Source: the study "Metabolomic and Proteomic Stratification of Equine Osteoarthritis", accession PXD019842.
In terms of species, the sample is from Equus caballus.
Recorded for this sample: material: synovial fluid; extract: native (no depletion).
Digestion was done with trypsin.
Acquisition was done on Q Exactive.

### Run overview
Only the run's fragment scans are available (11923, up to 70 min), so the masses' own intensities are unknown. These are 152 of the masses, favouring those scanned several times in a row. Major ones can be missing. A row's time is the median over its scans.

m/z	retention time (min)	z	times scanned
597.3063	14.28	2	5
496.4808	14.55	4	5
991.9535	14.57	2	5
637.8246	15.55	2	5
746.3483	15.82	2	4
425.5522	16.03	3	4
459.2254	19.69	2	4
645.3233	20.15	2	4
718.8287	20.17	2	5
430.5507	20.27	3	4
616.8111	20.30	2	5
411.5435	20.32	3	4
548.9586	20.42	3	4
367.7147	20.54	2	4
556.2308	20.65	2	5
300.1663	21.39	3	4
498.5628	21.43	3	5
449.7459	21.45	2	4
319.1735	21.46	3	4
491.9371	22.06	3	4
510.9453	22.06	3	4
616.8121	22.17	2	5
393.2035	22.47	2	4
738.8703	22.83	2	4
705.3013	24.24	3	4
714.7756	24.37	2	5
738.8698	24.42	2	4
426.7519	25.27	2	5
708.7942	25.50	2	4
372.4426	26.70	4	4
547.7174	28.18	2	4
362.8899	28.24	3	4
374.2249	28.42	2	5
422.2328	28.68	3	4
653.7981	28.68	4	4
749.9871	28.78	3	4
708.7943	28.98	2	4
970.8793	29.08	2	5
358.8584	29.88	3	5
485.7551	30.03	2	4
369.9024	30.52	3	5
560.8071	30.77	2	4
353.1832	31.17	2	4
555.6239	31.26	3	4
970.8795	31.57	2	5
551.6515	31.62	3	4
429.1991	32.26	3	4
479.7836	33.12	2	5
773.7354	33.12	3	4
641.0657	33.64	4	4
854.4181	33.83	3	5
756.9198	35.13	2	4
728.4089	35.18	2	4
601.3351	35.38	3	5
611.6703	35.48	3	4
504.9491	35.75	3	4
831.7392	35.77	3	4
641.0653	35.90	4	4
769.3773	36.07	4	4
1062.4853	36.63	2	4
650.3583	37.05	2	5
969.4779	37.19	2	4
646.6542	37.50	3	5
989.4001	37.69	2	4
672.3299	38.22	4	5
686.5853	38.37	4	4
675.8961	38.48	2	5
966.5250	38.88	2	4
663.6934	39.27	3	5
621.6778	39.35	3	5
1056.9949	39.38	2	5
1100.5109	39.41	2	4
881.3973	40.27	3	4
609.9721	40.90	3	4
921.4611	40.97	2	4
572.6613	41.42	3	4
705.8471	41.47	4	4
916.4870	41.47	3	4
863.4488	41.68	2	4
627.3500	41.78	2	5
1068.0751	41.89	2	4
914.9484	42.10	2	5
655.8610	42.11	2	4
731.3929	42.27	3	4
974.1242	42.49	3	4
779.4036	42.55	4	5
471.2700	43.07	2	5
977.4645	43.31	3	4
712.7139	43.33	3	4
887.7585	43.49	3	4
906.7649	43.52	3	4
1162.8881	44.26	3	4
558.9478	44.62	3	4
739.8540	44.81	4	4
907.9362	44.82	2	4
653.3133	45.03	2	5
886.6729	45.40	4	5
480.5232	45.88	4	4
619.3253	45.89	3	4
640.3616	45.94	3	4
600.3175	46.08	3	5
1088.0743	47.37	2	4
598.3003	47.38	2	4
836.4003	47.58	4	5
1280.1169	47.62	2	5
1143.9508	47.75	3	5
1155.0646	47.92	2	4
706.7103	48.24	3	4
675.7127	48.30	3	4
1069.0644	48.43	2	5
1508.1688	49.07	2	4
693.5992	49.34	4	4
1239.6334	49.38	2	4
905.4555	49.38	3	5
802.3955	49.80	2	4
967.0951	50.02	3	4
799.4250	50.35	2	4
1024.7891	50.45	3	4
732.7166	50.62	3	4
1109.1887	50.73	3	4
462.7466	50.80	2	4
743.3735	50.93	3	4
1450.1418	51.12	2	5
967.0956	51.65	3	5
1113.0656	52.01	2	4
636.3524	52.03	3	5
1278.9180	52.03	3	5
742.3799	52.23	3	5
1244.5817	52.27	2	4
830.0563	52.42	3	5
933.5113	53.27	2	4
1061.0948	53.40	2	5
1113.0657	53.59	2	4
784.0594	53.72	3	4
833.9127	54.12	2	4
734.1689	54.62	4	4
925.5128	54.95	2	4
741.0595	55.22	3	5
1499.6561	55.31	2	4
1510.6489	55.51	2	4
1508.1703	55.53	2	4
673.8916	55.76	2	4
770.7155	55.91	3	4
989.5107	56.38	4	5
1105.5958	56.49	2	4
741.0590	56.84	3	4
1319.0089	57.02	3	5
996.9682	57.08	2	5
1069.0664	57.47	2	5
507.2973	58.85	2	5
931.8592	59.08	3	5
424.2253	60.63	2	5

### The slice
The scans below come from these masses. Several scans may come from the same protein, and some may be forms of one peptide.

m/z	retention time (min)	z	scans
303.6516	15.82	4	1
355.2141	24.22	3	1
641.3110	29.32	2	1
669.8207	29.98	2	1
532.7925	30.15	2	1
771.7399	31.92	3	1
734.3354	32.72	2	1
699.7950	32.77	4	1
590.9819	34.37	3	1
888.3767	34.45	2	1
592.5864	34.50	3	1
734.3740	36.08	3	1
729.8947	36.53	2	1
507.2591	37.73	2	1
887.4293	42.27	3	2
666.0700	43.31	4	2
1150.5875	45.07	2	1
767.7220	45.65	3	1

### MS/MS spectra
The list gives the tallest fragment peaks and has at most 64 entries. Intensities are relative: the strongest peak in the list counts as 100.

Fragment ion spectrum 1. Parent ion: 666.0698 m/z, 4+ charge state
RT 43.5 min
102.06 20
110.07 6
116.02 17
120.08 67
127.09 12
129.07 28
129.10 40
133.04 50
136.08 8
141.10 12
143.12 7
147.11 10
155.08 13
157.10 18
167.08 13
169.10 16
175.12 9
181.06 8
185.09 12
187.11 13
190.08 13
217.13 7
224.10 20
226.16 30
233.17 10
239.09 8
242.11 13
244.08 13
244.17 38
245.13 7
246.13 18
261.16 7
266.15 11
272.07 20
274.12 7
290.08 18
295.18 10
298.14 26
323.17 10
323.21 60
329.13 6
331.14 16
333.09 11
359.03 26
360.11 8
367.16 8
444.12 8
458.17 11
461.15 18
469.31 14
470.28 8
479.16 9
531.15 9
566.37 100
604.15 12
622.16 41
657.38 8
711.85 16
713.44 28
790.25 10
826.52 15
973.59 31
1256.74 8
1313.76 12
Peptide matches:
1) EC(+57.02)N(+0.98)GC(+57.02)PAEC(+57.02)LGVGPSVFIFPPKPK (95%)
Source protein: Immunoglobulin heavy constant mu (IGHM, A0A5F5PLA4)
Interpreted peaks: {"102.06": "a1", "120.08": "imm(F)", "129.10": "y1-H2O", "133.04": "imm(C(cam))", "147.11": "y1", "224.10": "internal-GPS-H2O", "226.16": "y2-H2O", "242.11": "internal-GPS", "244.17": "y2", "272.07": "b2-H2O", "290.08": "b2", "298.14": "internal-PAE", "323.21": "internal-PPK", "329.13": "internal-C(+57.02)PA", "331.14": "internal-C(+57.02)LG", "333.09": "internal-C(+57.02)N(+0.98)G", "444.12": "b4-H2O", "458.17": "internal-C(+57.02)PAE", "469.31": "y4", "470.28": "internal-FPPK", "566.37": "y5", "604.15": "b5-H2O", "622.16": "b5", "657.38": "y12(2+)", "713.44": "y6", "790.25": "b7", "826.52": "y7", "973.59": "y8", "1256.74": "y11", "1313.76": "y12"}

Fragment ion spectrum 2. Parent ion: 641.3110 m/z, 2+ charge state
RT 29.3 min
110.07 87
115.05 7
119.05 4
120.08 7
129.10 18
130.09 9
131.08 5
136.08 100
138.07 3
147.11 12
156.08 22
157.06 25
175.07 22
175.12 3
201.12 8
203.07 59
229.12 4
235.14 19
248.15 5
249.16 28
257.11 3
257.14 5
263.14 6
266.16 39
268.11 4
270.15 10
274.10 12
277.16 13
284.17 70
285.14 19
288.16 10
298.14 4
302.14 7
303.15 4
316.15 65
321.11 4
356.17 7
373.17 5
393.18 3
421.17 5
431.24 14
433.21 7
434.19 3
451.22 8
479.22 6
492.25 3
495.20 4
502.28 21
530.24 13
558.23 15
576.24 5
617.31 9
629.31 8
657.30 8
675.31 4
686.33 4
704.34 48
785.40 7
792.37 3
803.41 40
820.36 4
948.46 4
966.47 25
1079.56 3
Peptide matches:
1) SDLYVSDAFHK (99%)
Source protein: Antithrombin-III (SERPINC1, A0A9L0S3J2)
Interpreted peaks: {"110.07": "imm(H)", "120.08": "imm(F)", "129.10": "y1-H2O", "130.09": "y1-NH3", "136.08": "imm(Y)", "147.11": "y1", "175.07": "a2", "201.12": "internal-DL-CO", "203.07": "b2", "229.12": "internal-DL", "235.14": "internal-YV-CO", "249.16": "internal-LY-CO", "257.14": "internal-FH-CO", "263.14": "internal-YV", "266.16": "y2-H2O", "274.10": "internal-SDA", "277.16": "internal-LY", "284.17": "y2", "285.14": "internal-FH", "288.16": "a3", "298.14": "b3-H2O", "302.14": "internal-VSD", "316.15": "b3", "356.17": "internal-AFH", "373.17": "internal-VSDA", "421.17": "internal-SDAF", "431.24": "y3", "451.22": "a4", "479.22": "b4", "502.28": "y4", "617.31": "y5", "686.33": "y6-H2O", "704.34": "y6", "785.40": "y7-H2O", "803.41": "y7", "948.46": "y8-H2O", "966.47": "y8", "1079.56": "y9"}

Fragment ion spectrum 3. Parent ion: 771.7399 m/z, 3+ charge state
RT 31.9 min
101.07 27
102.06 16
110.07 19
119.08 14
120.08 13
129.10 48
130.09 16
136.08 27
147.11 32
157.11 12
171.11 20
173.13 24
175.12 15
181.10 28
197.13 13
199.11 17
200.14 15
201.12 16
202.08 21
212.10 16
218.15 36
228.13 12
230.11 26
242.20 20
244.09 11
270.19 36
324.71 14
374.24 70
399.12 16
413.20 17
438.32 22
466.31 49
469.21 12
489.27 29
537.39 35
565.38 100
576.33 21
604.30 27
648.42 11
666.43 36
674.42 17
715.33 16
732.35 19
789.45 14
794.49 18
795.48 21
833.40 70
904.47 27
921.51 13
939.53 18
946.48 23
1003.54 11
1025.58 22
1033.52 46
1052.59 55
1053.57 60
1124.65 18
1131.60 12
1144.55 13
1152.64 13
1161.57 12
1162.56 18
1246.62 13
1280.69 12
Peptide matches:
1) RIPVVTQ(+0.98)GSNVQSLTQDDGVAK (80%)
2) RIPVVTQGSN(+0.98)VQSLTQDDGVAK (10%)
Too few site-determining ions to place the modification firmly.
Source protein: Complement C3 (C3, A0A9L0RG95)
Interpreted peaks, taking the likeliest candidate: {"101.07": "imm(Q)", "129.10": "y1-H2O", "130.09": "y1-NH3", "147.11": "y1", "171.11": "internal-VA", "175.12": "b3-H2O(2+)", "197.13": "internal-PV", "200.14": "y2-H2O", "201.12": "y2-NH3", "202.08": "internal-SN", "212.10": "internal-TQ-H2O", "218.15": "y2", "228.13": "internal-VQ", "230.11": "internal-TQ", "242.20": "a2", "244.09": "internal-QD", "270.19": "b2", "324.71": "b6-H2O(2+)", "374.24": "y4", "438.32": "a4", "466.31": "b4", "489.27": "y5", "537.39": "a5", "565.38": "b5", "604.30": "y6", "648.42": "b6-H2O", "666.43": "b6", "715.33": "y7-NH3", "732.35": "y7", "795.48": "b7", "833.40": "y8", "904.47": "b17-NH3(2+)", "921.51": "b9-H2O", "939.53": "b9", "946.48": "y9", "1025.58": "a10", "1033.52": "y10", "1053.57": "b10", "1124.65": "a11", "1144.55": "y11-NH3", "1152.64": "b11", "1161.57": "y11", "1280.69": "b12"}

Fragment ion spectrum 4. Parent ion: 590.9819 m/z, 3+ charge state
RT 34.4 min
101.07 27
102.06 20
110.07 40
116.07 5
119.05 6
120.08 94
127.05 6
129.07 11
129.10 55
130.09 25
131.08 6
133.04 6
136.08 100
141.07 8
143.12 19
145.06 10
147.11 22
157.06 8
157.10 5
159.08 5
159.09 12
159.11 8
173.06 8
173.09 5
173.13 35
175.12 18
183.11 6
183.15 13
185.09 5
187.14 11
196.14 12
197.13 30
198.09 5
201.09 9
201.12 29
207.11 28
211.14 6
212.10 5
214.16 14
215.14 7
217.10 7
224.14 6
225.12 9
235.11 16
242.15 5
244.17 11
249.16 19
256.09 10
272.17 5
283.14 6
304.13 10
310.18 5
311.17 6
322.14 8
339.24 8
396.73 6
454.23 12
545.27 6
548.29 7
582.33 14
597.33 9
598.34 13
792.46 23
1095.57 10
Peptide matches:
1) QLSFSLSSEPIKGSYK (90%)
Source protein: Alpha-2-macroglobulin (A2M, F6QAD8)
Interpreted peaks: {"101.07": "a1", "102.06": "imm(E)", "120.08": "imm(F)", "127.05": "internal-GS-H2O", "129.10": "y1-H2O", "130.09": "y1-NH3", "136.08": "imm(Y)", "145.06": "internal-GS", "147.11": "y1", "173.13": "internal-LS-CO", "183.11": "internal-LS-H2O", "183.15": "internal-PI-CO", "201.12": "internal-LS", "207.11": "internal-SF-CO", "211.14": "internal-PI", "214.16": "a2", "217.10": "internal-SF-H2O", "224.14": "b2-H2O", "225.12": "b2-NH3", "235.11": "internal-SF", "242.15": "b2", "304.13": "internal-SFS-H2O", "310.18": "y2", "311.17": "b3-H2O", "322.14": "internal-SFS", "339.24": "internal-PIK", "396.73": "y7(2+)", "454.23": "y4", "545.27": "b5-H2O", "548.29": "y10(2+)", "582.33": "y5", "792.46": "y7", "1095.57": "y10"}

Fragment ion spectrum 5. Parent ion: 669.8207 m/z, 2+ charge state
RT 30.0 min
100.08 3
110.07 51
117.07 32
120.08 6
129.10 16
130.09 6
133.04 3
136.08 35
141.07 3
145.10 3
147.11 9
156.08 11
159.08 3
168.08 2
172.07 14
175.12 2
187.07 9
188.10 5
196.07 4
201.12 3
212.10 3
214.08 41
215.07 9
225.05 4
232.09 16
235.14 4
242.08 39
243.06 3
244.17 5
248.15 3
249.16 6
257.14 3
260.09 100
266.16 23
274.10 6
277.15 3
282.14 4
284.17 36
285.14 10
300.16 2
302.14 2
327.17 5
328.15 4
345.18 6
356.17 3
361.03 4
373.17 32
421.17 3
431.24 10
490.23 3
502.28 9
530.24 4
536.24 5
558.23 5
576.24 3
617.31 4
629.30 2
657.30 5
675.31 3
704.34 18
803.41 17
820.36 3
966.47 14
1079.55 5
Relative to scan 2, the neutral mass is about 57.02 Da heavier. The peaks in common include scan 2's y2, y3, y4, y5, y6, y7, y8 and y9. Shifted by that mass: scan 2's b2 to 260.09, b3 to 373.17, b4 to 536.24.
Peptide matches:
1) (+57.02)-SDLYVSDAFHK (70%)
Source protein: Antithrombin-III (SERPINC1, A0A9L0S3J2), if the peptide is right
Interpreted peaks: {"110.07": "imm(H)", "117.07": "a1", "120.08": "imm(F)", "129.10": "y1-H2O", "130.09": "y1-NH3", "136.08": "imm(Y)", "147.11": "y1", "159.08": "internal-DA-CO", "187.07": "internal-DA", "232.09": "a2", "242.08": "b2-H2O", "249.16": "internal-LY-CO", "257.14": "internal-FH-CO", "260.09": "b2", "266.16": "y2-H2O", "274.10": "internal-SDA", "277.15": "internal-LY", "284.17": "y2", "285.14": "internal-FH", "302.14": "internal-VSD", "345.18": "a3", "356.17": "internal-AFH", "373.17": "b3", "421.17": "internal-SDAF", "431.24": "y3", "502.28": "y4", "536.24": "b4", "617.31": "y5", "704.34": "y6", "803.41": "y7", "966.47": "y8", "1079.55": "y9"}

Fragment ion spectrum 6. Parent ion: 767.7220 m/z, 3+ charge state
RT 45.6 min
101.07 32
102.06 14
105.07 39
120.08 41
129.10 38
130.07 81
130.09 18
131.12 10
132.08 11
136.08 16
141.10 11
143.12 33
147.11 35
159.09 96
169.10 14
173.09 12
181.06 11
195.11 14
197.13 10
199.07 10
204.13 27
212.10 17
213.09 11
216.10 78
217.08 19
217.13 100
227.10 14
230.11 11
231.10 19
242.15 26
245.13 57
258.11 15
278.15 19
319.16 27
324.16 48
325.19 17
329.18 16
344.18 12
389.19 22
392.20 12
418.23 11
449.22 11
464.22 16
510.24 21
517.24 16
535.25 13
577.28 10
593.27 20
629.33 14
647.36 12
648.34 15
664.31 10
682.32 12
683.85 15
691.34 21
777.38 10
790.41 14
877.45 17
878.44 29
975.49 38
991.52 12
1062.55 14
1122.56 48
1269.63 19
Peptide matches:
1) SQLQTAPPEWTALTEIQ(+0.98)QMK (55%)
2) SQLQTAPPEWTALTEIQQ(+0.98)MK (40%)
Too few site-determining ions to place the modification firmly.
Source protein: Fibrinogen alpha chain (FGA, A0A3Q2HTG2)
Interpreted peaks, taking the likeliest candidate: {"101.07": "imm(Q)", "102.06": "imm(E)", "129.10": "y1-H2O", "130.09": "y1-NH3", "147.11": "y1", "159.09": "imm(W)", "199.07": "b2-NH3", "216.10": "b2", "278.15": "y2", "324.16": "internal-PPE", "329.18": "b3", "344.18": "internal-LTE", "389.19": "y3-NH3", "510.24": "internal-PPEW", "517.24": "y4-H2O", "535.25": "y4", "629.33": "b6", "648.34": "y5", "682.32": "internal-PPEWTA", "777.38": "y6", "878.44": "y7", "991.52": "y8", "1062.55": "y9"}

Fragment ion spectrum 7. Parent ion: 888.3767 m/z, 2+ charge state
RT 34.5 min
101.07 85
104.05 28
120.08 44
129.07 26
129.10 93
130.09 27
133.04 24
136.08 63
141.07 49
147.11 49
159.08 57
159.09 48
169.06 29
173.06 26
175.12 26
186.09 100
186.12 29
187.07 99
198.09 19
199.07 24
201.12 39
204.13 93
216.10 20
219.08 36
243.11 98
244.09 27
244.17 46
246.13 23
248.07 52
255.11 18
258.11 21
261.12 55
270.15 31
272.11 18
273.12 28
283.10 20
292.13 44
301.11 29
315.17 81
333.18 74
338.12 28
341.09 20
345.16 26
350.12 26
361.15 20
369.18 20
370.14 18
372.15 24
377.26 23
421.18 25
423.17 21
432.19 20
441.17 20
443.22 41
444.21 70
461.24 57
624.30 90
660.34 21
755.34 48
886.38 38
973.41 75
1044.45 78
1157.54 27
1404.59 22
Peptide matches:
1) ADGQSC(+57.02)LASMMYQEGK (99%)
Source protein: Antithrombin-III (SERPINC1, A0A9L0S3J2)
Interpreted peaks: {"101.07": "imm(Q)", "104.05": "imm(M)", "129.10": "y1-H2O", "130.09": "y1-NH3", "133.04": "imm(C(cam))", "136.08": "imm(Y)", "147.11": "y1", "159.08": "a2", "169.06": "b2-H2O", "173.06": "internal-DG", "186.09": "internal-GQ", "186.12": "y2-H2O", "187.07": "b2", "204.13": "y2", "216.10": "a3", "219.08": "internal-SM", "244.09": "b3", "248.07": "internal-SC(+57.02)", "255.11": "internal-GQS-H2O", "258.11": "internal-QE", "273.12": "internal-GQS", "292.13": "internal-YQ", "301.11": "internal-DGQ", "315.17": "y3-H2O", "333.18": "y3", "345.16": "internal-C(+57.02)LA", "350.12": "internal-SMM", "361.15": "internal-SC(+57.02)L", "372.15": "b4", "421.18": "internal-YQE", "423.17": "internal-MYQ", "432.19": "internal-SC(+57.02)LA", "441.17": "b5-H2O", "443.22": "y4-H2O", "444.21": "y4-NH3", "461.24": "y4", "624.30": "y5", "755.34": "y6", "886.38": "y7", "973.41": "y8", "1044.45": "y9", "1157.54": "y10", "1404.59": "y12"}

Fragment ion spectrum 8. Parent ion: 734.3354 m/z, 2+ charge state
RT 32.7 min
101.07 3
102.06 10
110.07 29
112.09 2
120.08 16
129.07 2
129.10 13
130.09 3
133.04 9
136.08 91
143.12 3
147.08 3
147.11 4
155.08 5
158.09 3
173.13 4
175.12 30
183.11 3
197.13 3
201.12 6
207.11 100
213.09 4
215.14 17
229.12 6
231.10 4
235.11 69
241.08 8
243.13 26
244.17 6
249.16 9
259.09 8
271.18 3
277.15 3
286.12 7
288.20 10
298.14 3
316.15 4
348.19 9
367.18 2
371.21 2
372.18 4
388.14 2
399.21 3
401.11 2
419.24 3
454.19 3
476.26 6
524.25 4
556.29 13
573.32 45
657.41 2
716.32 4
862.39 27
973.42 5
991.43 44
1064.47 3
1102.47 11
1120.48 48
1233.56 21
Peptide matches:
1) AYLEEEC(+57.02)PGMLR (99%)
Source protein: Zinc-alpha-2-glycoprotein (AZGP1, A0A3Q2I8Y6)
Interpreted peaks: {"102.06": "imm(E)", "112.09": "imm(R-NH3)", "133.04": "imm(C(cam))", "136.08": "imm(Y)", "155.08": "internal-PG", "158.09": "y1-NH3", "175.12": "y1", "207.11": "a2", "215.14": "internal-LE-CO", "231.10": "internal-EE-CO", "235.11": "b2", "241.08": "internal-EE-H2O", "243.13": "internal-LE", "249.16": "internal-YL-CO", "259.09": "internal-EE", "271.18": "y2-NH3", "277.15": "internal-YL", "286.12": "internal-PGM", "288.20": "y2", "348.19": "b3", "367.18": "y6(2+)", "372.18": "internal-LEE", "388.14": "internal-EEE", "399.21": "internal-PGML", "419.24": "y3", "476.26": "y4", "556.29": "y5-NH3", "573.32": "y5", "716.32": "y6-NH3", "862.39": "y7", "973.42": "y8-H2O", "991.43": "y8", "1102.47": "y9-H2O", "1120.48": "y9", "1233.56": "y10"}

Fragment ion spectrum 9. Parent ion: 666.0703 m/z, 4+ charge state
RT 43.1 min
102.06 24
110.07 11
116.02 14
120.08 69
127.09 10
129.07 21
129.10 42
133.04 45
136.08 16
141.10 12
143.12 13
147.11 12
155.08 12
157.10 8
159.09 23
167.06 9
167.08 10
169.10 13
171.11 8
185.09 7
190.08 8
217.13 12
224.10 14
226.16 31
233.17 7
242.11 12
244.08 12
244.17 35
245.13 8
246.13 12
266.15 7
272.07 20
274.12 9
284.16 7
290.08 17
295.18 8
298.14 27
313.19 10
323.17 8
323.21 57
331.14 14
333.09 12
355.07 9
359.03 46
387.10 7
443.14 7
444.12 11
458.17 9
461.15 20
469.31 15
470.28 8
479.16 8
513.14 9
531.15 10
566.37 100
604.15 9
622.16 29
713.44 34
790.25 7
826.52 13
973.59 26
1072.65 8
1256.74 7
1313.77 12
The same precursor as scan 1 and at about the same time. Shared peaks include that scan's y2, y4, y5, y6, y7, y8, y11 and y12.
Peptide matches:
1) EC(+57.02)N(+0.98)GC(+57.02)PAEC(+57.02)LGVGPSVFIFPPKPK (90%)
Source protein: Immunoglobulin heavy constant mu (IGHM, A0A5F5PLA4)
Interpreted peaks: {"102.06": "a1", "120.08": "imm(F)", "127.09": "internal-GP-CO", "129.10": "y1-H2O", "133.04": "imm(C(cam))", "141.10": "internal-PA-CO", "143.12": "internal-LG-CO", "147.11": "y1", "155.08": "internal-GP", "157.10": "internal-GV", "167.08": "internal-PS-H2O", "169.10": "internal-PA", "171.11": "internal-LG", "185.09": "internal-PS", "217.13": "internal-FP-CO", "224.10": "internal-GPS-H2O", "226.16": "y2-H2O", "242.11": "internal-GPS", "244.17": "y2", "245.13": "internal-FP", "246.13": "internal-C(+57.02)L-CO", "266.15": "internal-PSV-H2O", "272.07": "b2-H2O", "274.12": "internal-C(+57.02)L", "284.16": "internal-PSV", "290.08": "b2", "298.14": "internal-PAE", "323.21": "internal-PPK", "331.14": "internal-C(+57.02)LG", "333.09": "internal-C(+57.02)N(+0.98)G", "387.10": "b3-H2O", "444.12": "b4-H2O", "458.17": "internal-C(+57.02)PAE", "469.31": "y4", "470.28": "internal-FPPK", "566.37": "y5", "604.15": "b5-H2O", "622.16": "b5", "713.44": "y6", "790.25": "b7", "826.52": "y7", "973.59": "y8", "1256.74": "y11", "1313.77": "y12"}

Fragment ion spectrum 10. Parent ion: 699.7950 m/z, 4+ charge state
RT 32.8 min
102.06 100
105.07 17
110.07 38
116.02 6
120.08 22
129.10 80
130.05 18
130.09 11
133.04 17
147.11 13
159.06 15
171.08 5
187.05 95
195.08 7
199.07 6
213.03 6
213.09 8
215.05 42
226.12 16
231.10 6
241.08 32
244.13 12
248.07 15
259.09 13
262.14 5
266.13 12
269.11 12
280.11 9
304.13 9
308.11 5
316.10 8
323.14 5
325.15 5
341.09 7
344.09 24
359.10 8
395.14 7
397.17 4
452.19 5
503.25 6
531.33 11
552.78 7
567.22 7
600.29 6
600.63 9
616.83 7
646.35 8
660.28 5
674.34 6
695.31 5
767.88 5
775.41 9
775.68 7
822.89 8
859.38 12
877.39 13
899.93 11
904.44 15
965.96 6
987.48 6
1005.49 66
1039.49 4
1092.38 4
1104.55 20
Peptide matches: unidentified

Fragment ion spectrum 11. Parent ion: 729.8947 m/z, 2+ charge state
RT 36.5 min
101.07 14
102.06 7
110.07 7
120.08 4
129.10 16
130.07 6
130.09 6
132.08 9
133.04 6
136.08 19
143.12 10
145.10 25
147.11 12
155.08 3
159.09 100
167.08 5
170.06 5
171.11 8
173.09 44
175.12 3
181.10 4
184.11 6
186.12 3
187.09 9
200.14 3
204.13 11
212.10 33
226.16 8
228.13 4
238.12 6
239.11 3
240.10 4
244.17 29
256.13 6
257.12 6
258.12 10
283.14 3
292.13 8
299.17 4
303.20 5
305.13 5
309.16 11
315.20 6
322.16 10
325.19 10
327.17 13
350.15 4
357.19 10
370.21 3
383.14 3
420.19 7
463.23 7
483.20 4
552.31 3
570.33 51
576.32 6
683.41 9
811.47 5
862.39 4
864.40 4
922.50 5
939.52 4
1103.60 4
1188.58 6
Peptide matches:
1) VAWYQQIPGTAPK (99%)
Source protein: a variant or close relative of Immmunoglobulin lambda light chain variable region (IGL, A0A0A1E981)
Interpreted peaks: {"101.07": "imm(Q)", "129.10": "y1-H2O", "130.09": "y1-NH3", "136.08": "imm(Y)", "143.12": "a2", "145.10": "internal-TA-CO", "147.11": "y1", "155.08": "internal-PG", "159.09": "imm(W)", "171.11": "b2", "173.09": "internal-TA", "226.16": "y2-H2O", "238.12": "internal-PGT-H2O", "244.17": "y2", "256.13": "internal-PGT", "257.12": "internal-QQ", "258.12": "internal-AW", "292.13": "internal-YQ", "315.20": "y3", "322.16": "internal-WY-CO", "327.17": "internal-PGTA", "350.15": "internal-WY", "357.19": "b3", "370.21": "internal-QQI", "420.19": "internal-YQQ", "552.31": "y6-H2O", "570.33": "y6", "683.41": "y7", "811.47": "y8", "922.50": "y9-NH3", "939.52": "y9"}

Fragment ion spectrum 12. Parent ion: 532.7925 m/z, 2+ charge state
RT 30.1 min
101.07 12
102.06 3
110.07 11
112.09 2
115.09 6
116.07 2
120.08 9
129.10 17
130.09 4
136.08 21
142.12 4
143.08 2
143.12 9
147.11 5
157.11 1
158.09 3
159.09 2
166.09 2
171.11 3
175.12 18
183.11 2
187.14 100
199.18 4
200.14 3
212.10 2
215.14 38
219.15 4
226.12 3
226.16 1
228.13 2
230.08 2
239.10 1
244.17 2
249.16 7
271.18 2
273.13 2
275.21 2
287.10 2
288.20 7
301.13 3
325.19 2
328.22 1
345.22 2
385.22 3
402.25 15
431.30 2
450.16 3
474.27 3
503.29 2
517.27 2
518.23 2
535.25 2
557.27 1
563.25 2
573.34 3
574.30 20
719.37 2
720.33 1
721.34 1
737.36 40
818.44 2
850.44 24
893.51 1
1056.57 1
Peptide matches:
1) TLIYGVNER (99%)
Source protein: a variant or close relative of Immmunoglobulin lambda light chain variable region (IGL, A0A0A1E6K4)
Interpreted peaks: {"102.06": "imm(E)", "112.09": "imm(R-NH3)", "136.08": "imm(Y)", "157.11": "y1-H2O", "158.09": "y1-NH3", "175.12": "y1", "187.14": "a2", "215.14": "b2", "328.22": "b3", "517.27": "y4", "557.27": "y5-NH3", "574.30": "y5", "720.33": "y6-NH3", "737.36": "y6", "850.44": "y7"}

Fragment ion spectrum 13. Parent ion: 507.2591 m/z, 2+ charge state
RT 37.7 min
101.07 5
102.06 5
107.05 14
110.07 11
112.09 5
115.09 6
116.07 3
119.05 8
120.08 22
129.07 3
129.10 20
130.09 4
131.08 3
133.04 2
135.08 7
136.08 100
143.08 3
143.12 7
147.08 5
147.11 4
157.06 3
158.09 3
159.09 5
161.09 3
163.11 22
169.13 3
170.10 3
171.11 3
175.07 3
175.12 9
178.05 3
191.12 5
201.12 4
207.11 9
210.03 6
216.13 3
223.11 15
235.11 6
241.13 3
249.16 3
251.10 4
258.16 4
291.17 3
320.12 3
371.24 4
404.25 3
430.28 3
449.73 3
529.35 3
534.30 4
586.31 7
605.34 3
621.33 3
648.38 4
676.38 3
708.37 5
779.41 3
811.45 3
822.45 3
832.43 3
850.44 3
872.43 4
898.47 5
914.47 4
Peptide matches:
1) YAASSYLT(-18.01)R (75%)
Source protein: Immmunoglobulin lambda light chain variable region (IGL, A0A0A1E6K4), if the peptide is right
Interpreted peaks: {"112.09": "imm(R-NH3)", "136.08": "imm(Y)", "158.09": "y1-NH3", "175.12": "y1", "207.11": "a2", "235.11": "b2", "241.13": "y2-NH3", "258.16": "y2", "371.24": "y3", "534.30": "y4", "621.33": "y5", "708.37": "y6", "779.41": "y7", "832.43": "y8-H2O", "850.44": "y8"}

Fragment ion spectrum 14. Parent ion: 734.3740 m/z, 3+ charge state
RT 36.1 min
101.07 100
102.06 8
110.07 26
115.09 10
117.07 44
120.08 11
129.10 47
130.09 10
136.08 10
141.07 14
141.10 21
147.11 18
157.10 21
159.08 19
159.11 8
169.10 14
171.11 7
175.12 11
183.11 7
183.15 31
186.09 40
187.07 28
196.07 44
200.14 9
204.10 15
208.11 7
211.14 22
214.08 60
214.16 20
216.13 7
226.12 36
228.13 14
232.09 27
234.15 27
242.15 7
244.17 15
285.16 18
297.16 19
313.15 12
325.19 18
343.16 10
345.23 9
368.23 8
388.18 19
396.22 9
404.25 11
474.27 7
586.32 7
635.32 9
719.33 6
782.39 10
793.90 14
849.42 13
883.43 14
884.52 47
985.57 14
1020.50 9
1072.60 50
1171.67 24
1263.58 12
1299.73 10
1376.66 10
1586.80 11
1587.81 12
Peptide matches:
1) (+57.02)-SSVGVQPILNEHTFC(+57.02)AGLSK (75%)
Source protein: Haptoglobin (LOC100067869, F6XWM5), if the peptide is right
Interpreted peaks: {"101.07": "imm(Q)", "102.06": "imm(E)", "110.07": "imm(H)", "117.07": "a1", "120.08": "imm(F)", "129.10": "y1-H2O", "130.09": "y1-NH3", "147.11": "y1", "204.10": "a2", "214.08": "b2-H2O", "216.13": "y2-H2O", "232.09": "b2", "234.15": "y2", "242.15": "internal-AGL", "285.16": "internal-GVQ", "313.15": "b3-H2O", "325.19": "internal-VQP", "388.18": "b4", "404.25": "y4", "635.32": "y6", "782.39": "y7", "793.90": "y14(2+)", "849.42": "y15-NH3(2+)", "883.43": "y8", "1020.50": "y9", "1263.58": "y11", "1376.66": "y12", "1586.80": "y14", "1587.81": "y14 iso1"}

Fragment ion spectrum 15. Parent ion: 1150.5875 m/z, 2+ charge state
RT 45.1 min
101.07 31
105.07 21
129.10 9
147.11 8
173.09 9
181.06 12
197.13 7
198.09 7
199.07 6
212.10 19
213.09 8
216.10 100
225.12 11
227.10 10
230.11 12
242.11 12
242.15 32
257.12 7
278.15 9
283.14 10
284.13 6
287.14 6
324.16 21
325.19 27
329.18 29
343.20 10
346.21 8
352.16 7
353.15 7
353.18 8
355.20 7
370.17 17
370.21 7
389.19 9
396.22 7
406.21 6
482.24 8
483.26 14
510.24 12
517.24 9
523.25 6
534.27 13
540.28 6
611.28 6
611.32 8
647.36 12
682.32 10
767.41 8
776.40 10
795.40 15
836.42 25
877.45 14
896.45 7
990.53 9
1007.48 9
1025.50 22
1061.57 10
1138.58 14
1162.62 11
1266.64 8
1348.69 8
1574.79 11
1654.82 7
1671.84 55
Peptide matches:
1) SQLQTAPPEWTALTEIQQMK (99%)
Source protein: Fibrinogen alpha chain (FGA, A0A3Q2HTG2)
Interpreted peaks: {"101.07": "imm(Q)", "129.10": "y1-H2O", "147.11": "y1", "173.09": "internal-TA", "198.09": "b2-H2O", "199.07": "b2-NH3", "212.10": "internal-QT-H2O", "216.10": "b2", "227.10": "internal-PE", "230.11": "internal-QT", "242.15": "internal-QL", "257.12": "internal-QQ", "278.15": "y2", "324.16": "internal-PPE", "325.19": "internal-LQT-H2O", "329.18": "b3", "343.20": "internal-LQT", "370.21": "internal-QLQ", "389.19": "y3-NH3", "406.21": "y3", "510.24": "internal-PPEW", "517.24": "y4-NH3", "534.27": "y4", "540.28": "b5-H2O", "611.28": "internal-PPEWT", "647.36": "y5", "682.32": "internal-PPEWTA", "776.40": "y6", "836.42": "y14(2+)", "877.45": "y7", "990.53": "y8", "1061.57": "y9", "1162.62": "y10", "1348.69": "y11", "1574.79": "y13", "1654.82": "y14-NH3", "1671.84": "y14"}

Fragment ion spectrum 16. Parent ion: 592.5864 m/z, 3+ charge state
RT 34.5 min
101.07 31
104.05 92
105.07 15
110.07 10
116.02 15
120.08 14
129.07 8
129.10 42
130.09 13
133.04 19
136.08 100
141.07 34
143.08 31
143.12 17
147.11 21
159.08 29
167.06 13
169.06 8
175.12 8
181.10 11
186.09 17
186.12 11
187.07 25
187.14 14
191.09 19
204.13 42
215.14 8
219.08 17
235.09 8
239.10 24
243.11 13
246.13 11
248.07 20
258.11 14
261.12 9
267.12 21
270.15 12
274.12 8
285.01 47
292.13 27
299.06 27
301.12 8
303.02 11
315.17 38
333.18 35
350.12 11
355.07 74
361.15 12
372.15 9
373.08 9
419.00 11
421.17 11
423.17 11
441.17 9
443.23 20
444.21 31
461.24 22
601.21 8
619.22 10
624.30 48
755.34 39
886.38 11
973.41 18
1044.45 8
Same neutral mass as scan 7, at another charge and at about the same time. The peaks in common include scan 7's y2, y3, y4, y5, y6, y7, y8 and y9.
Peptide matches:
1) ADGQSC(+57.02)LASMMYQEGK (99%)
Source protein: Antithrombin-III (SERPINC1, A0A9L0S3J2)
Interpreted peaks: {"101.07": "imm(Q)", "104.05": "imm(M)", "129.10": "y1-H2O", "130.09": "y1-NH3", "133.04": "imm(C(cam))", "136.08": "imm(Y)", "147.11": "y1", "159.08": "a2", "169.06": "b2-H2O", "186.09": "internal-GQ", "186.12": "y2-H2O", "187.07": "b2", "191.09": "internal-SM-CO", "204.13": "y2", "219.08": "internal-SM", "246.13": "internal-C(+57.02)L-CO", "248.07": "internal-SC(+57.02)", "258.11": "internal-QE", "274.12": "internal-C(+57.02)L", "292.13": "internal-YQ", "301.12": "internal-DGQ", "315.17": "y3-H2O", "333.18": "y3", "350.12": "internal-SMM", "361.15": "internal-SC(+57.02)L", "372.15": "b4", "421.17": "internal-YQE", "423.17": "internal-MYQ", "441.17": "b5-H2O", "443.23": "y4-H2O", "444.21": "y4-NH3", "461.24": "y4", "601.21": "b6-H2O", "619.22": "b6", "624.30": "y5", "755.34": "y6", "886.38": "y7", "973.41": "y8", "1044.45": "y9"}

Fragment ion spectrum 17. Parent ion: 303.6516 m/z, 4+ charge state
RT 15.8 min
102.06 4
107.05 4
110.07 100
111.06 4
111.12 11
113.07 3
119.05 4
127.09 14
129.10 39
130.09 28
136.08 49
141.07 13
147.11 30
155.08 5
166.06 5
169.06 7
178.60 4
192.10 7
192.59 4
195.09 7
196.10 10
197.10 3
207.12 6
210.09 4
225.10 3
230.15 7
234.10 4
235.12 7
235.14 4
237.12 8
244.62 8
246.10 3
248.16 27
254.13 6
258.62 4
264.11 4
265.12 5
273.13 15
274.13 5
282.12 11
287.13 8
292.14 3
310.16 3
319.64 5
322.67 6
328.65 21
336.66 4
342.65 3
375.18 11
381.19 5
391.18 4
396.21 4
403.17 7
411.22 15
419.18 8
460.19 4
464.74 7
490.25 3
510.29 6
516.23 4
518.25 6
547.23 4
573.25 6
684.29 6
Peptide matches:
1) EGPHGSHVYTK (99%)
Source protein: Alpha-2-macroglobulin (A2M, F6RI47)
Interpreted peaks: {"102.06": "a1", "110.07": "imm(H)", "127.09": "internal-GP-CO", "129.10": "y1-H2O", "130.09": "y1-NH3", "136.08": "imm(Y)", "147.11": "y1", "155.08": "internal-GP", "169.06": "b2-H2O", "195.09": "internal-HG", "197.10": "internal-SH-CO", "207.12": "internal-PH-CO", "225.10": "internal-SH", "230.15": "y2-H2O", "235.12": "internal-PH", "237.12": "internal-YT-CO", "248.16": "y2", "264.11": "internal-HGS-H2O", "265.12": "internal-YT", "282.12": "internal-HGS", "292.14": "internal-GPH", "310.16": "y8(3+)", "342.65": "b7-H2O(2+)", "381.19": "internal-GSHV", "396.21": "y7(2+)", "403.17": "b4-H2O", "411.22": "y3", "419.18": "internal-HGSH", "460.19": "b5-H2O", "464.74": "y8(2+)", "510.29": "y4", "516.23": "internal-PHGSH", "547.23": "b6-H2O", "684.29": "b7-H2O"}

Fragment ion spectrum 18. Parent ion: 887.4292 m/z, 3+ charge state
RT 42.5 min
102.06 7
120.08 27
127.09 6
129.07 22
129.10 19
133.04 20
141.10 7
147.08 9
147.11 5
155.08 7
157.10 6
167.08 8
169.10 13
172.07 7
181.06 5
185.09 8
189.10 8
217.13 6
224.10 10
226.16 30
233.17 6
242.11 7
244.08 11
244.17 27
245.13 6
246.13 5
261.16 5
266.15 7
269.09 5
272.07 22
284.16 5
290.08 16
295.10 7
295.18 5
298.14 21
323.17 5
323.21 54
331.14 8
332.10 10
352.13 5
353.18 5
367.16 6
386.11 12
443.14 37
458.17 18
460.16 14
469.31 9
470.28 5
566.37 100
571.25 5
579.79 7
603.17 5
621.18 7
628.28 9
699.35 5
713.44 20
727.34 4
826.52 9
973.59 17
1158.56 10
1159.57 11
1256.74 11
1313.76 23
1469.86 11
Relative to scan 1, the neutral mass is about 0.98 Da lighter. Shared peaks include scan 1's y2, y4, y5, y6, y7, y8, y11 and y12. Moved by the same mass: scan 1's b5 to 621.18.
Peptide matches:
1) EC(+57.02)NGC(+57.02)PAEC(+57.02)LGVGPSVFIFPPKPK (99%)
Source protein: Immunoglobulin heavy constant mu (IGHM, A0A5F5PLA4)
Interpreted peaks: {"102.06": "a1", "120.08": "imm(F)", "127.09": "internal-GP-CO", "129.10": "y1-H2O", "133.04": "imm(C(cam))", "141.10": "internal-PA-CO", "147.11": "y1", "155.08": "internal-GP", "157.10": "internal-GV", "167.08": "internal-PS-H2O", "169.10": "internal-PA", "172.07": "internal-NG", "185.09": "internal-PS", "217.13": "internal-FP-CO", "224.10": "internal-GPS-H2O", "226.16": "y2-H2O", "233.17": "internal-FI-CO", "242.11": "internal-GPS", "244.17": "y2", "245.13": "internal-FP", "261.16": "internal-FI", "266.15": "internal-PSV-H2O", "272.07": "b2-H2O", "284.16": "internal-PSV", "290.08": "b2", "298.14": "internal-PAE", "323.21": "internal-PPK", "331.14": "internal-C(+57.02)LG", "332.10": "internal-C(+57.02)NG", "386.11": "b3-H2O", "443.14": "b4-H2O", "458.17": "internal-C(+57.02)PAE", "469.31": "y4", "470.28": "internal-FPPK", "566.37": "y5", "571.25": "internal-PAEC(+57.02)L", "603.17": "b5-H2O", "621.18": "b5", "628.28": "internal-PAEC(+57.02)LG", "713.44": "y6", "826.52": "y7", "973.59": "y8", "1256.74": "y11", "1313.76": "y12", "1469.86": "y14"}

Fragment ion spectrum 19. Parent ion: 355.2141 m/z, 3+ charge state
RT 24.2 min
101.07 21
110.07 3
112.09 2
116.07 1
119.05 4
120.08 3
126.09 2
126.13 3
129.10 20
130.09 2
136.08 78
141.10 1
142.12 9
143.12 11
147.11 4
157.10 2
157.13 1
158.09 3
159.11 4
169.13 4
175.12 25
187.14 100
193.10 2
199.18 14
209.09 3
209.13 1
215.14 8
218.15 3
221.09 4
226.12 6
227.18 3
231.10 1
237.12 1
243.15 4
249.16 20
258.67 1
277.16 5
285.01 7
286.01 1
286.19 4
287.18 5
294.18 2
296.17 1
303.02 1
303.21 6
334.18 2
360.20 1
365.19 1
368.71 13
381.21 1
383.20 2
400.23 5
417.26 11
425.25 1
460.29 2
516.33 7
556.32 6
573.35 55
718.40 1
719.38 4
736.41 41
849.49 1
Peptide matches:
1) TLIYGVNKR (99%)
Source protein: a variant or close relative of Immmunoglobulin lambda light chain variable region (IGL, A0A0A1E981)
Interpreted peaks: {"112.09": "imm(R-NH3)", "129.10": "internal-GV-CO", "136.08": "imm(Y)", "157.10": "internal-GV", "158.09": "y1-NH3", "175.12": "y1", "187.14": "a2", "193.10": "internal-YG-CO", "199.18": "internal-LI-CO", "209.13": "y3(2+)", "215.14": "b2", "221.09": "internal-YG", "227.18": "internal-LI", "243.15": "internal-NK", "249.16": "internal-IY-CO", "258.67": "y4(2+)", "277.16": "internal-IY", "286.19": "y2-NH3", "287.18": "y5(2+)", "303.21": "y2", "334.18": "internal-IYG", "360.20": "y6-NH3(2+)", "368.71": "y6(2+)", "400.23": "y3-NH3", "417.26": "y3", "425.25": "y7(2+)", "516.33": "y4", "556.32": "y5-NH3", "573.35": "y5", "719.38": "y6-NH3", "736.41": "y6", "849.49": "y7"}

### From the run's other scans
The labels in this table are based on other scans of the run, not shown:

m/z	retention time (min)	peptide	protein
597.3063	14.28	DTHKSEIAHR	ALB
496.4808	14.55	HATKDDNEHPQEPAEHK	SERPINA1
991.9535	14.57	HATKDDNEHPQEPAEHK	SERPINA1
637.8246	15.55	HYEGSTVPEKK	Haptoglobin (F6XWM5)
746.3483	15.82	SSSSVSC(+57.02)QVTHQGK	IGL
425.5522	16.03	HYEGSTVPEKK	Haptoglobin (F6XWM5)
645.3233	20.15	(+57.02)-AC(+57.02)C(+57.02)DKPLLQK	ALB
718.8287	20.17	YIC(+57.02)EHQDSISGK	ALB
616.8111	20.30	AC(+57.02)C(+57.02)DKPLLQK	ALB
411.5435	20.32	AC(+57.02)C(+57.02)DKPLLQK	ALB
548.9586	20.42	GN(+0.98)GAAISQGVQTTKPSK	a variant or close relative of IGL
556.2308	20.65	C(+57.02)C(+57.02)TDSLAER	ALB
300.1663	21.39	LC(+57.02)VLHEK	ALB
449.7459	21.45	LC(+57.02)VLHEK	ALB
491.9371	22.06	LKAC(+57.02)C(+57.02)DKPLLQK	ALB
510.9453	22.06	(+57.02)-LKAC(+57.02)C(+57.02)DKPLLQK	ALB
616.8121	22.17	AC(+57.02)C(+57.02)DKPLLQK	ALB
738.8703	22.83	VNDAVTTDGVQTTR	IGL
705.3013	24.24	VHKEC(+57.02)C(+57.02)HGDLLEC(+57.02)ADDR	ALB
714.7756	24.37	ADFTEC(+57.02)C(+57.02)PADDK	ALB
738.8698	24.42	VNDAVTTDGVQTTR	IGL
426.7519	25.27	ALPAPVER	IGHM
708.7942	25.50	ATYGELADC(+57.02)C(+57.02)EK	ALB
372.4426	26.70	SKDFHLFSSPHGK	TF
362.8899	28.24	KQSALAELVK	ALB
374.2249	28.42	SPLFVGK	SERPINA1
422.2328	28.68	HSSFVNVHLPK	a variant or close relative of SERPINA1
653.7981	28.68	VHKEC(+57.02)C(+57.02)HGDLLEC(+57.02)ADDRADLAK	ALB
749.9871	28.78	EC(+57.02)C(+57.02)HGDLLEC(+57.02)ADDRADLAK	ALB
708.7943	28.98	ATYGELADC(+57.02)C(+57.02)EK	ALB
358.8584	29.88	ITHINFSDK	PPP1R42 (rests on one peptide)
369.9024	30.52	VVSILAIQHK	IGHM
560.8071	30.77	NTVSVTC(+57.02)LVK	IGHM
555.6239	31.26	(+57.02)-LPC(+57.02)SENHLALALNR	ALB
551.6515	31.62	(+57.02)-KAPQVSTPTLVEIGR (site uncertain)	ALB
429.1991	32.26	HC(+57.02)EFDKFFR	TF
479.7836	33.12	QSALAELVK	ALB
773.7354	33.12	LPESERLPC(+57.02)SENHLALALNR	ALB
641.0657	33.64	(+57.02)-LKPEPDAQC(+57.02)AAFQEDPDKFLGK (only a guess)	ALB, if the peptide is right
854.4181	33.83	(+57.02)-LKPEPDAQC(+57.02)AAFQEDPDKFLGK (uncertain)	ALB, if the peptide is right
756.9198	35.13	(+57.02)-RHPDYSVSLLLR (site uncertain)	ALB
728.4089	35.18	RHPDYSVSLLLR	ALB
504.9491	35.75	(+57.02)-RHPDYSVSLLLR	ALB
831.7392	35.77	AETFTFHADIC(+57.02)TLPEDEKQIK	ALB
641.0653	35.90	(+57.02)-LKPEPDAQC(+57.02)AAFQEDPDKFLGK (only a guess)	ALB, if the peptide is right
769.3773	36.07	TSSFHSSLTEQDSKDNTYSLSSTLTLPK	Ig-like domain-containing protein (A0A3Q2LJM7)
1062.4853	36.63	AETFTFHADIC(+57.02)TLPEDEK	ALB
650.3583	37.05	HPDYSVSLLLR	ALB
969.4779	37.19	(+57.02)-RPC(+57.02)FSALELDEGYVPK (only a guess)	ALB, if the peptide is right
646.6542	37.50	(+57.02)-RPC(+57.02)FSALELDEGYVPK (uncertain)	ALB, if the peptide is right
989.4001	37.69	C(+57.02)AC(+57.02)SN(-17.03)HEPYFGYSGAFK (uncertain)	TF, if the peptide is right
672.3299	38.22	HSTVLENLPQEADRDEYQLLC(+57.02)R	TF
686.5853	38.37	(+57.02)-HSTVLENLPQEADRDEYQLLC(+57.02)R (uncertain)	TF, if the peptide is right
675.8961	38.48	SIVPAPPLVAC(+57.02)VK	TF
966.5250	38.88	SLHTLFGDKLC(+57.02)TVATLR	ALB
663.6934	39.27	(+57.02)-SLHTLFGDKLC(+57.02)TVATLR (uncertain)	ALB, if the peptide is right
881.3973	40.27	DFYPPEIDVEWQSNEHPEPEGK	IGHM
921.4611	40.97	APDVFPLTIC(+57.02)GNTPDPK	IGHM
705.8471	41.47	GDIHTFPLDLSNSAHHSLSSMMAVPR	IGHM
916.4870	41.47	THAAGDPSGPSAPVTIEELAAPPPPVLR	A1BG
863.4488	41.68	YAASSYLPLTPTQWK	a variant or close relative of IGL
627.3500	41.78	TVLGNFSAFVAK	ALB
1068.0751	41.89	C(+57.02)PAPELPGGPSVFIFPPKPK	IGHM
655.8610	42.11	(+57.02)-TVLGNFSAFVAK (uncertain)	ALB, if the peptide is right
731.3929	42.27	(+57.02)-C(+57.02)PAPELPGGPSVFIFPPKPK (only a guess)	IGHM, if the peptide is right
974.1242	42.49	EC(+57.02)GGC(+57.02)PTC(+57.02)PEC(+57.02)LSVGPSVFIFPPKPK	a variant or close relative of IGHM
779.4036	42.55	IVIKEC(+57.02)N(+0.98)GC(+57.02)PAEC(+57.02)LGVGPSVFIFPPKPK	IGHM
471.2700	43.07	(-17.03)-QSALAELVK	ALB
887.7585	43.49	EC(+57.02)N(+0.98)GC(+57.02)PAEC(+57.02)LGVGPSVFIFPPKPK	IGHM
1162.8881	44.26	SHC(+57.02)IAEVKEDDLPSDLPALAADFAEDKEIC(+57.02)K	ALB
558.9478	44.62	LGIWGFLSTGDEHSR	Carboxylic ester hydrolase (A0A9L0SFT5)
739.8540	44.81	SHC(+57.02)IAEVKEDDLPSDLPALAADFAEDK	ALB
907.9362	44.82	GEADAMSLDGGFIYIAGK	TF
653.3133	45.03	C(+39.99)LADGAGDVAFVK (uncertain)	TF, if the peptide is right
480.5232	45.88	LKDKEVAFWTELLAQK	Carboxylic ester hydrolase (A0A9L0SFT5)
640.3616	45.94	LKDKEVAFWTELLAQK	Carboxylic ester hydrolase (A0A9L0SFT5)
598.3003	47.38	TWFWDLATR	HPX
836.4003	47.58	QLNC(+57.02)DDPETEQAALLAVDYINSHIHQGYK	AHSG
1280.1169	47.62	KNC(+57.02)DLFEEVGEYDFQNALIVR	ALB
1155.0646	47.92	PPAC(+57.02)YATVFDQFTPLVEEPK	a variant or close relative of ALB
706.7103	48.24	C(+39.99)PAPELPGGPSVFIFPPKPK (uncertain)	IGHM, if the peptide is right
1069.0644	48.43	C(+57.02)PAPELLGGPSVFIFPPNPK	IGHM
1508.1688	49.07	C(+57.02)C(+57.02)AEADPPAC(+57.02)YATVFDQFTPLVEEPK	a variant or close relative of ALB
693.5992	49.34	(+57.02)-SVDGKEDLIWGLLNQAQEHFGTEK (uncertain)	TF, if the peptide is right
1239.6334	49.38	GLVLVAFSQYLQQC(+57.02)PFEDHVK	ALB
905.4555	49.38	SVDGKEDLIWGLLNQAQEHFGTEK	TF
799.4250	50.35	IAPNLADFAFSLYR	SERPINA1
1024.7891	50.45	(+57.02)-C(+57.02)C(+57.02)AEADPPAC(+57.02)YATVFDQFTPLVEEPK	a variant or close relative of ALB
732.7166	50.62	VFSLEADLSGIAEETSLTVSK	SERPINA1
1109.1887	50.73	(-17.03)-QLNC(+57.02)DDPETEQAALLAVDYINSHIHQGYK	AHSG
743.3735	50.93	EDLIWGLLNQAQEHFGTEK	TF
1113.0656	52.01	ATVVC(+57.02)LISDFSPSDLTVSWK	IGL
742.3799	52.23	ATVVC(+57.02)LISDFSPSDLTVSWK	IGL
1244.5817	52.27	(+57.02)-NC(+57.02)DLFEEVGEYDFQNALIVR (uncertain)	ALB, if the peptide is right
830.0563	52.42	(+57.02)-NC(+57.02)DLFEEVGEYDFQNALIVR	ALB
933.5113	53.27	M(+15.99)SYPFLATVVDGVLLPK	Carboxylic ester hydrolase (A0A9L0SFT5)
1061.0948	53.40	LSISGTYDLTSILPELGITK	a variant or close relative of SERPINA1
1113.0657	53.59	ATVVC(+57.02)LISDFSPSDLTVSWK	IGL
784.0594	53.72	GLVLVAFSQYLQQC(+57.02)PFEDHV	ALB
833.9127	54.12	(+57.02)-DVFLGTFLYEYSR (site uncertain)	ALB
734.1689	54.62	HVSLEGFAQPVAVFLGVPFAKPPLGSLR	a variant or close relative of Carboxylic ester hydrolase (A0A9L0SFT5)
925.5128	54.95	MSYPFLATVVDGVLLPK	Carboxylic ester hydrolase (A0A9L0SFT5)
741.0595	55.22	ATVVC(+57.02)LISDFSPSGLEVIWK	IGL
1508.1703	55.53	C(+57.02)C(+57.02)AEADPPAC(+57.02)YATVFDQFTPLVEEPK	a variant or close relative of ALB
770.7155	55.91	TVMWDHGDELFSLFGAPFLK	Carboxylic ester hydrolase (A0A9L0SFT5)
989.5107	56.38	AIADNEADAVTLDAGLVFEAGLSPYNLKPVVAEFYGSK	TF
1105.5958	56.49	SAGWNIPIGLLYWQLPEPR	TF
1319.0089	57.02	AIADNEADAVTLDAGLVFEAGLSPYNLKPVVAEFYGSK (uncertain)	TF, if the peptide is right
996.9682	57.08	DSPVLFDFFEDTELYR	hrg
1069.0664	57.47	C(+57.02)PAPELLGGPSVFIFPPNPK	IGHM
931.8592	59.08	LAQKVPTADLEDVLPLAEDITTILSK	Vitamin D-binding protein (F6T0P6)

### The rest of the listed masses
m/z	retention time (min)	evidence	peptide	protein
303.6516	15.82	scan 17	EGPHGSHVYTK	A2M
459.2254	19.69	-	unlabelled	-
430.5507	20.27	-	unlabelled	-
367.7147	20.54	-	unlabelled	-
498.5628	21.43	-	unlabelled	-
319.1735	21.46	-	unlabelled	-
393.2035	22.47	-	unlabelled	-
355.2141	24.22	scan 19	TLIYGVNKR	a variant or close relative of IGL
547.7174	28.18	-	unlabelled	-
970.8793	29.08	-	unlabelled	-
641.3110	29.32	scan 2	SDLYVSDAFHK	SERPINC1
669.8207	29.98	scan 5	(+57.02)-SDLYVSDAFHK (uncertain)	SERPINC1, if the peptide is right
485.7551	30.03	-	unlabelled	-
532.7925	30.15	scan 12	TLIYGVNER	a variant or close relative of IGL
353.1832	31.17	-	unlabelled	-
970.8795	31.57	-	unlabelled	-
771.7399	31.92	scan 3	RIPVVTQ(+0.98)GSNVQSLTQDDGVAK (site uncertain)	Complement C3 (A0A9L0RG95)
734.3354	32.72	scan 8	AYLEEEC(+57.02)PGMLR	AZGP1
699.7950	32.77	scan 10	unlabelled	-
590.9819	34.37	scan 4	QLSFSLSSEPIKGSYK	A2M
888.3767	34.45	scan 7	ADGQSC(+57.02)LASMMYQEGK	SERPINC1
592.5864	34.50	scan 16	ADGQSC(+57.02)LASMMYQEGK	SERPINC1
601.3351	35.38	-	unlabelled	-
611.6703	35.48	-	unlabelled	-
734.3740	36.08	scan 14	(+57.02)-SSVGVQPILNEHTFC(+57.02)AGLSK (uncertain)	Haptoglobin (F6XWM5), if the peptide is right
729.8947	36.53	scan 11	VAWYQQIPGTAPK	a variant or close relative of IGL
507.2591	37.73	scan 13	YAASSYLT(-18.01)R (uncertain)	IGL, if the peptide is right
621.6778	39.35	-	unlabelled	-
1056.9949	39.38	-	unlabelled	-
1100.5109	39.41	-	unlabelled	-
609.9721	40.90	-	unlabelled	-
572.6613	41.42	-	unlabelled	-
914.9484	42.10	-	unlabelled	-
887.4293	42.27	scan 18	EC(+57.02)NGC(+57.02)PAEC(+57.02)LGVGPSVFIFPPKPK	IGHM
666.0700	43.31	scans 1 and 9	EC(+57.02)N(+0.98)GC(+57.02)PAEC(+57.02)LGVGPSVFIFPPKPK	IGHM
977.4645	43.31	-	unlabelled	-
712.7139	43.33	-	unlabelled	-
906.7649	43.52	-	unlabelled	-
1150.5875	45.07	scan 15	SQLQTAPPEWTALTEIQQMK	FGA
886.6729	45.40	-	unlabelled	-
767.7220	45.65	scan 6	SQLQTAPPEWTALTEIQ(+0.98)QMK (site uncertain)	FGA
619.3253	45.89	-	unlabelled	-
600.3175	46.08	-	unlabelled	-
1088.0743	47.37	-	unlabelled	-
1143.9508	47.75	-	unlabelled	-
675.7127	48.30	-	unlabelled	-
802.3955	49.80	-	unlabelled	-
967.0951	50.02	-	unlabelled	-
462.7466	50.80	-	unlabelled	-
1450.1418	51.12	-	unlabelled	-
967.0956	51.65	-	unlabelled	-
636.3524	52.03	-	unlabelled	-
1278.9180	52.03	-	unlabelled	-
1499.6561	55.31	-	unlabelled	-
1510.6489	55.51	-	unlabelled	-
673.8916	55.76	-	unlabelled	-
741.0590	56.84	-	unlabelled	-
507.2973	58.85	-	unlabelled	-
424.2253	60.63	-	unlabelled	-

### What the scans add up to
- Scans 2, 7 and 16: 2 peptides of Antithrombin-III (SERPINC1, A0A9L0S3J2). These scans cover residues 336-351 and 454-464 of its 524 residues. Scan 5 may belong here too.
- Scans 11 and 19: 2 peptides of Immmunoglobulin lambda light chain variable region (IGL, A0A0A1E981) or of its close relatives.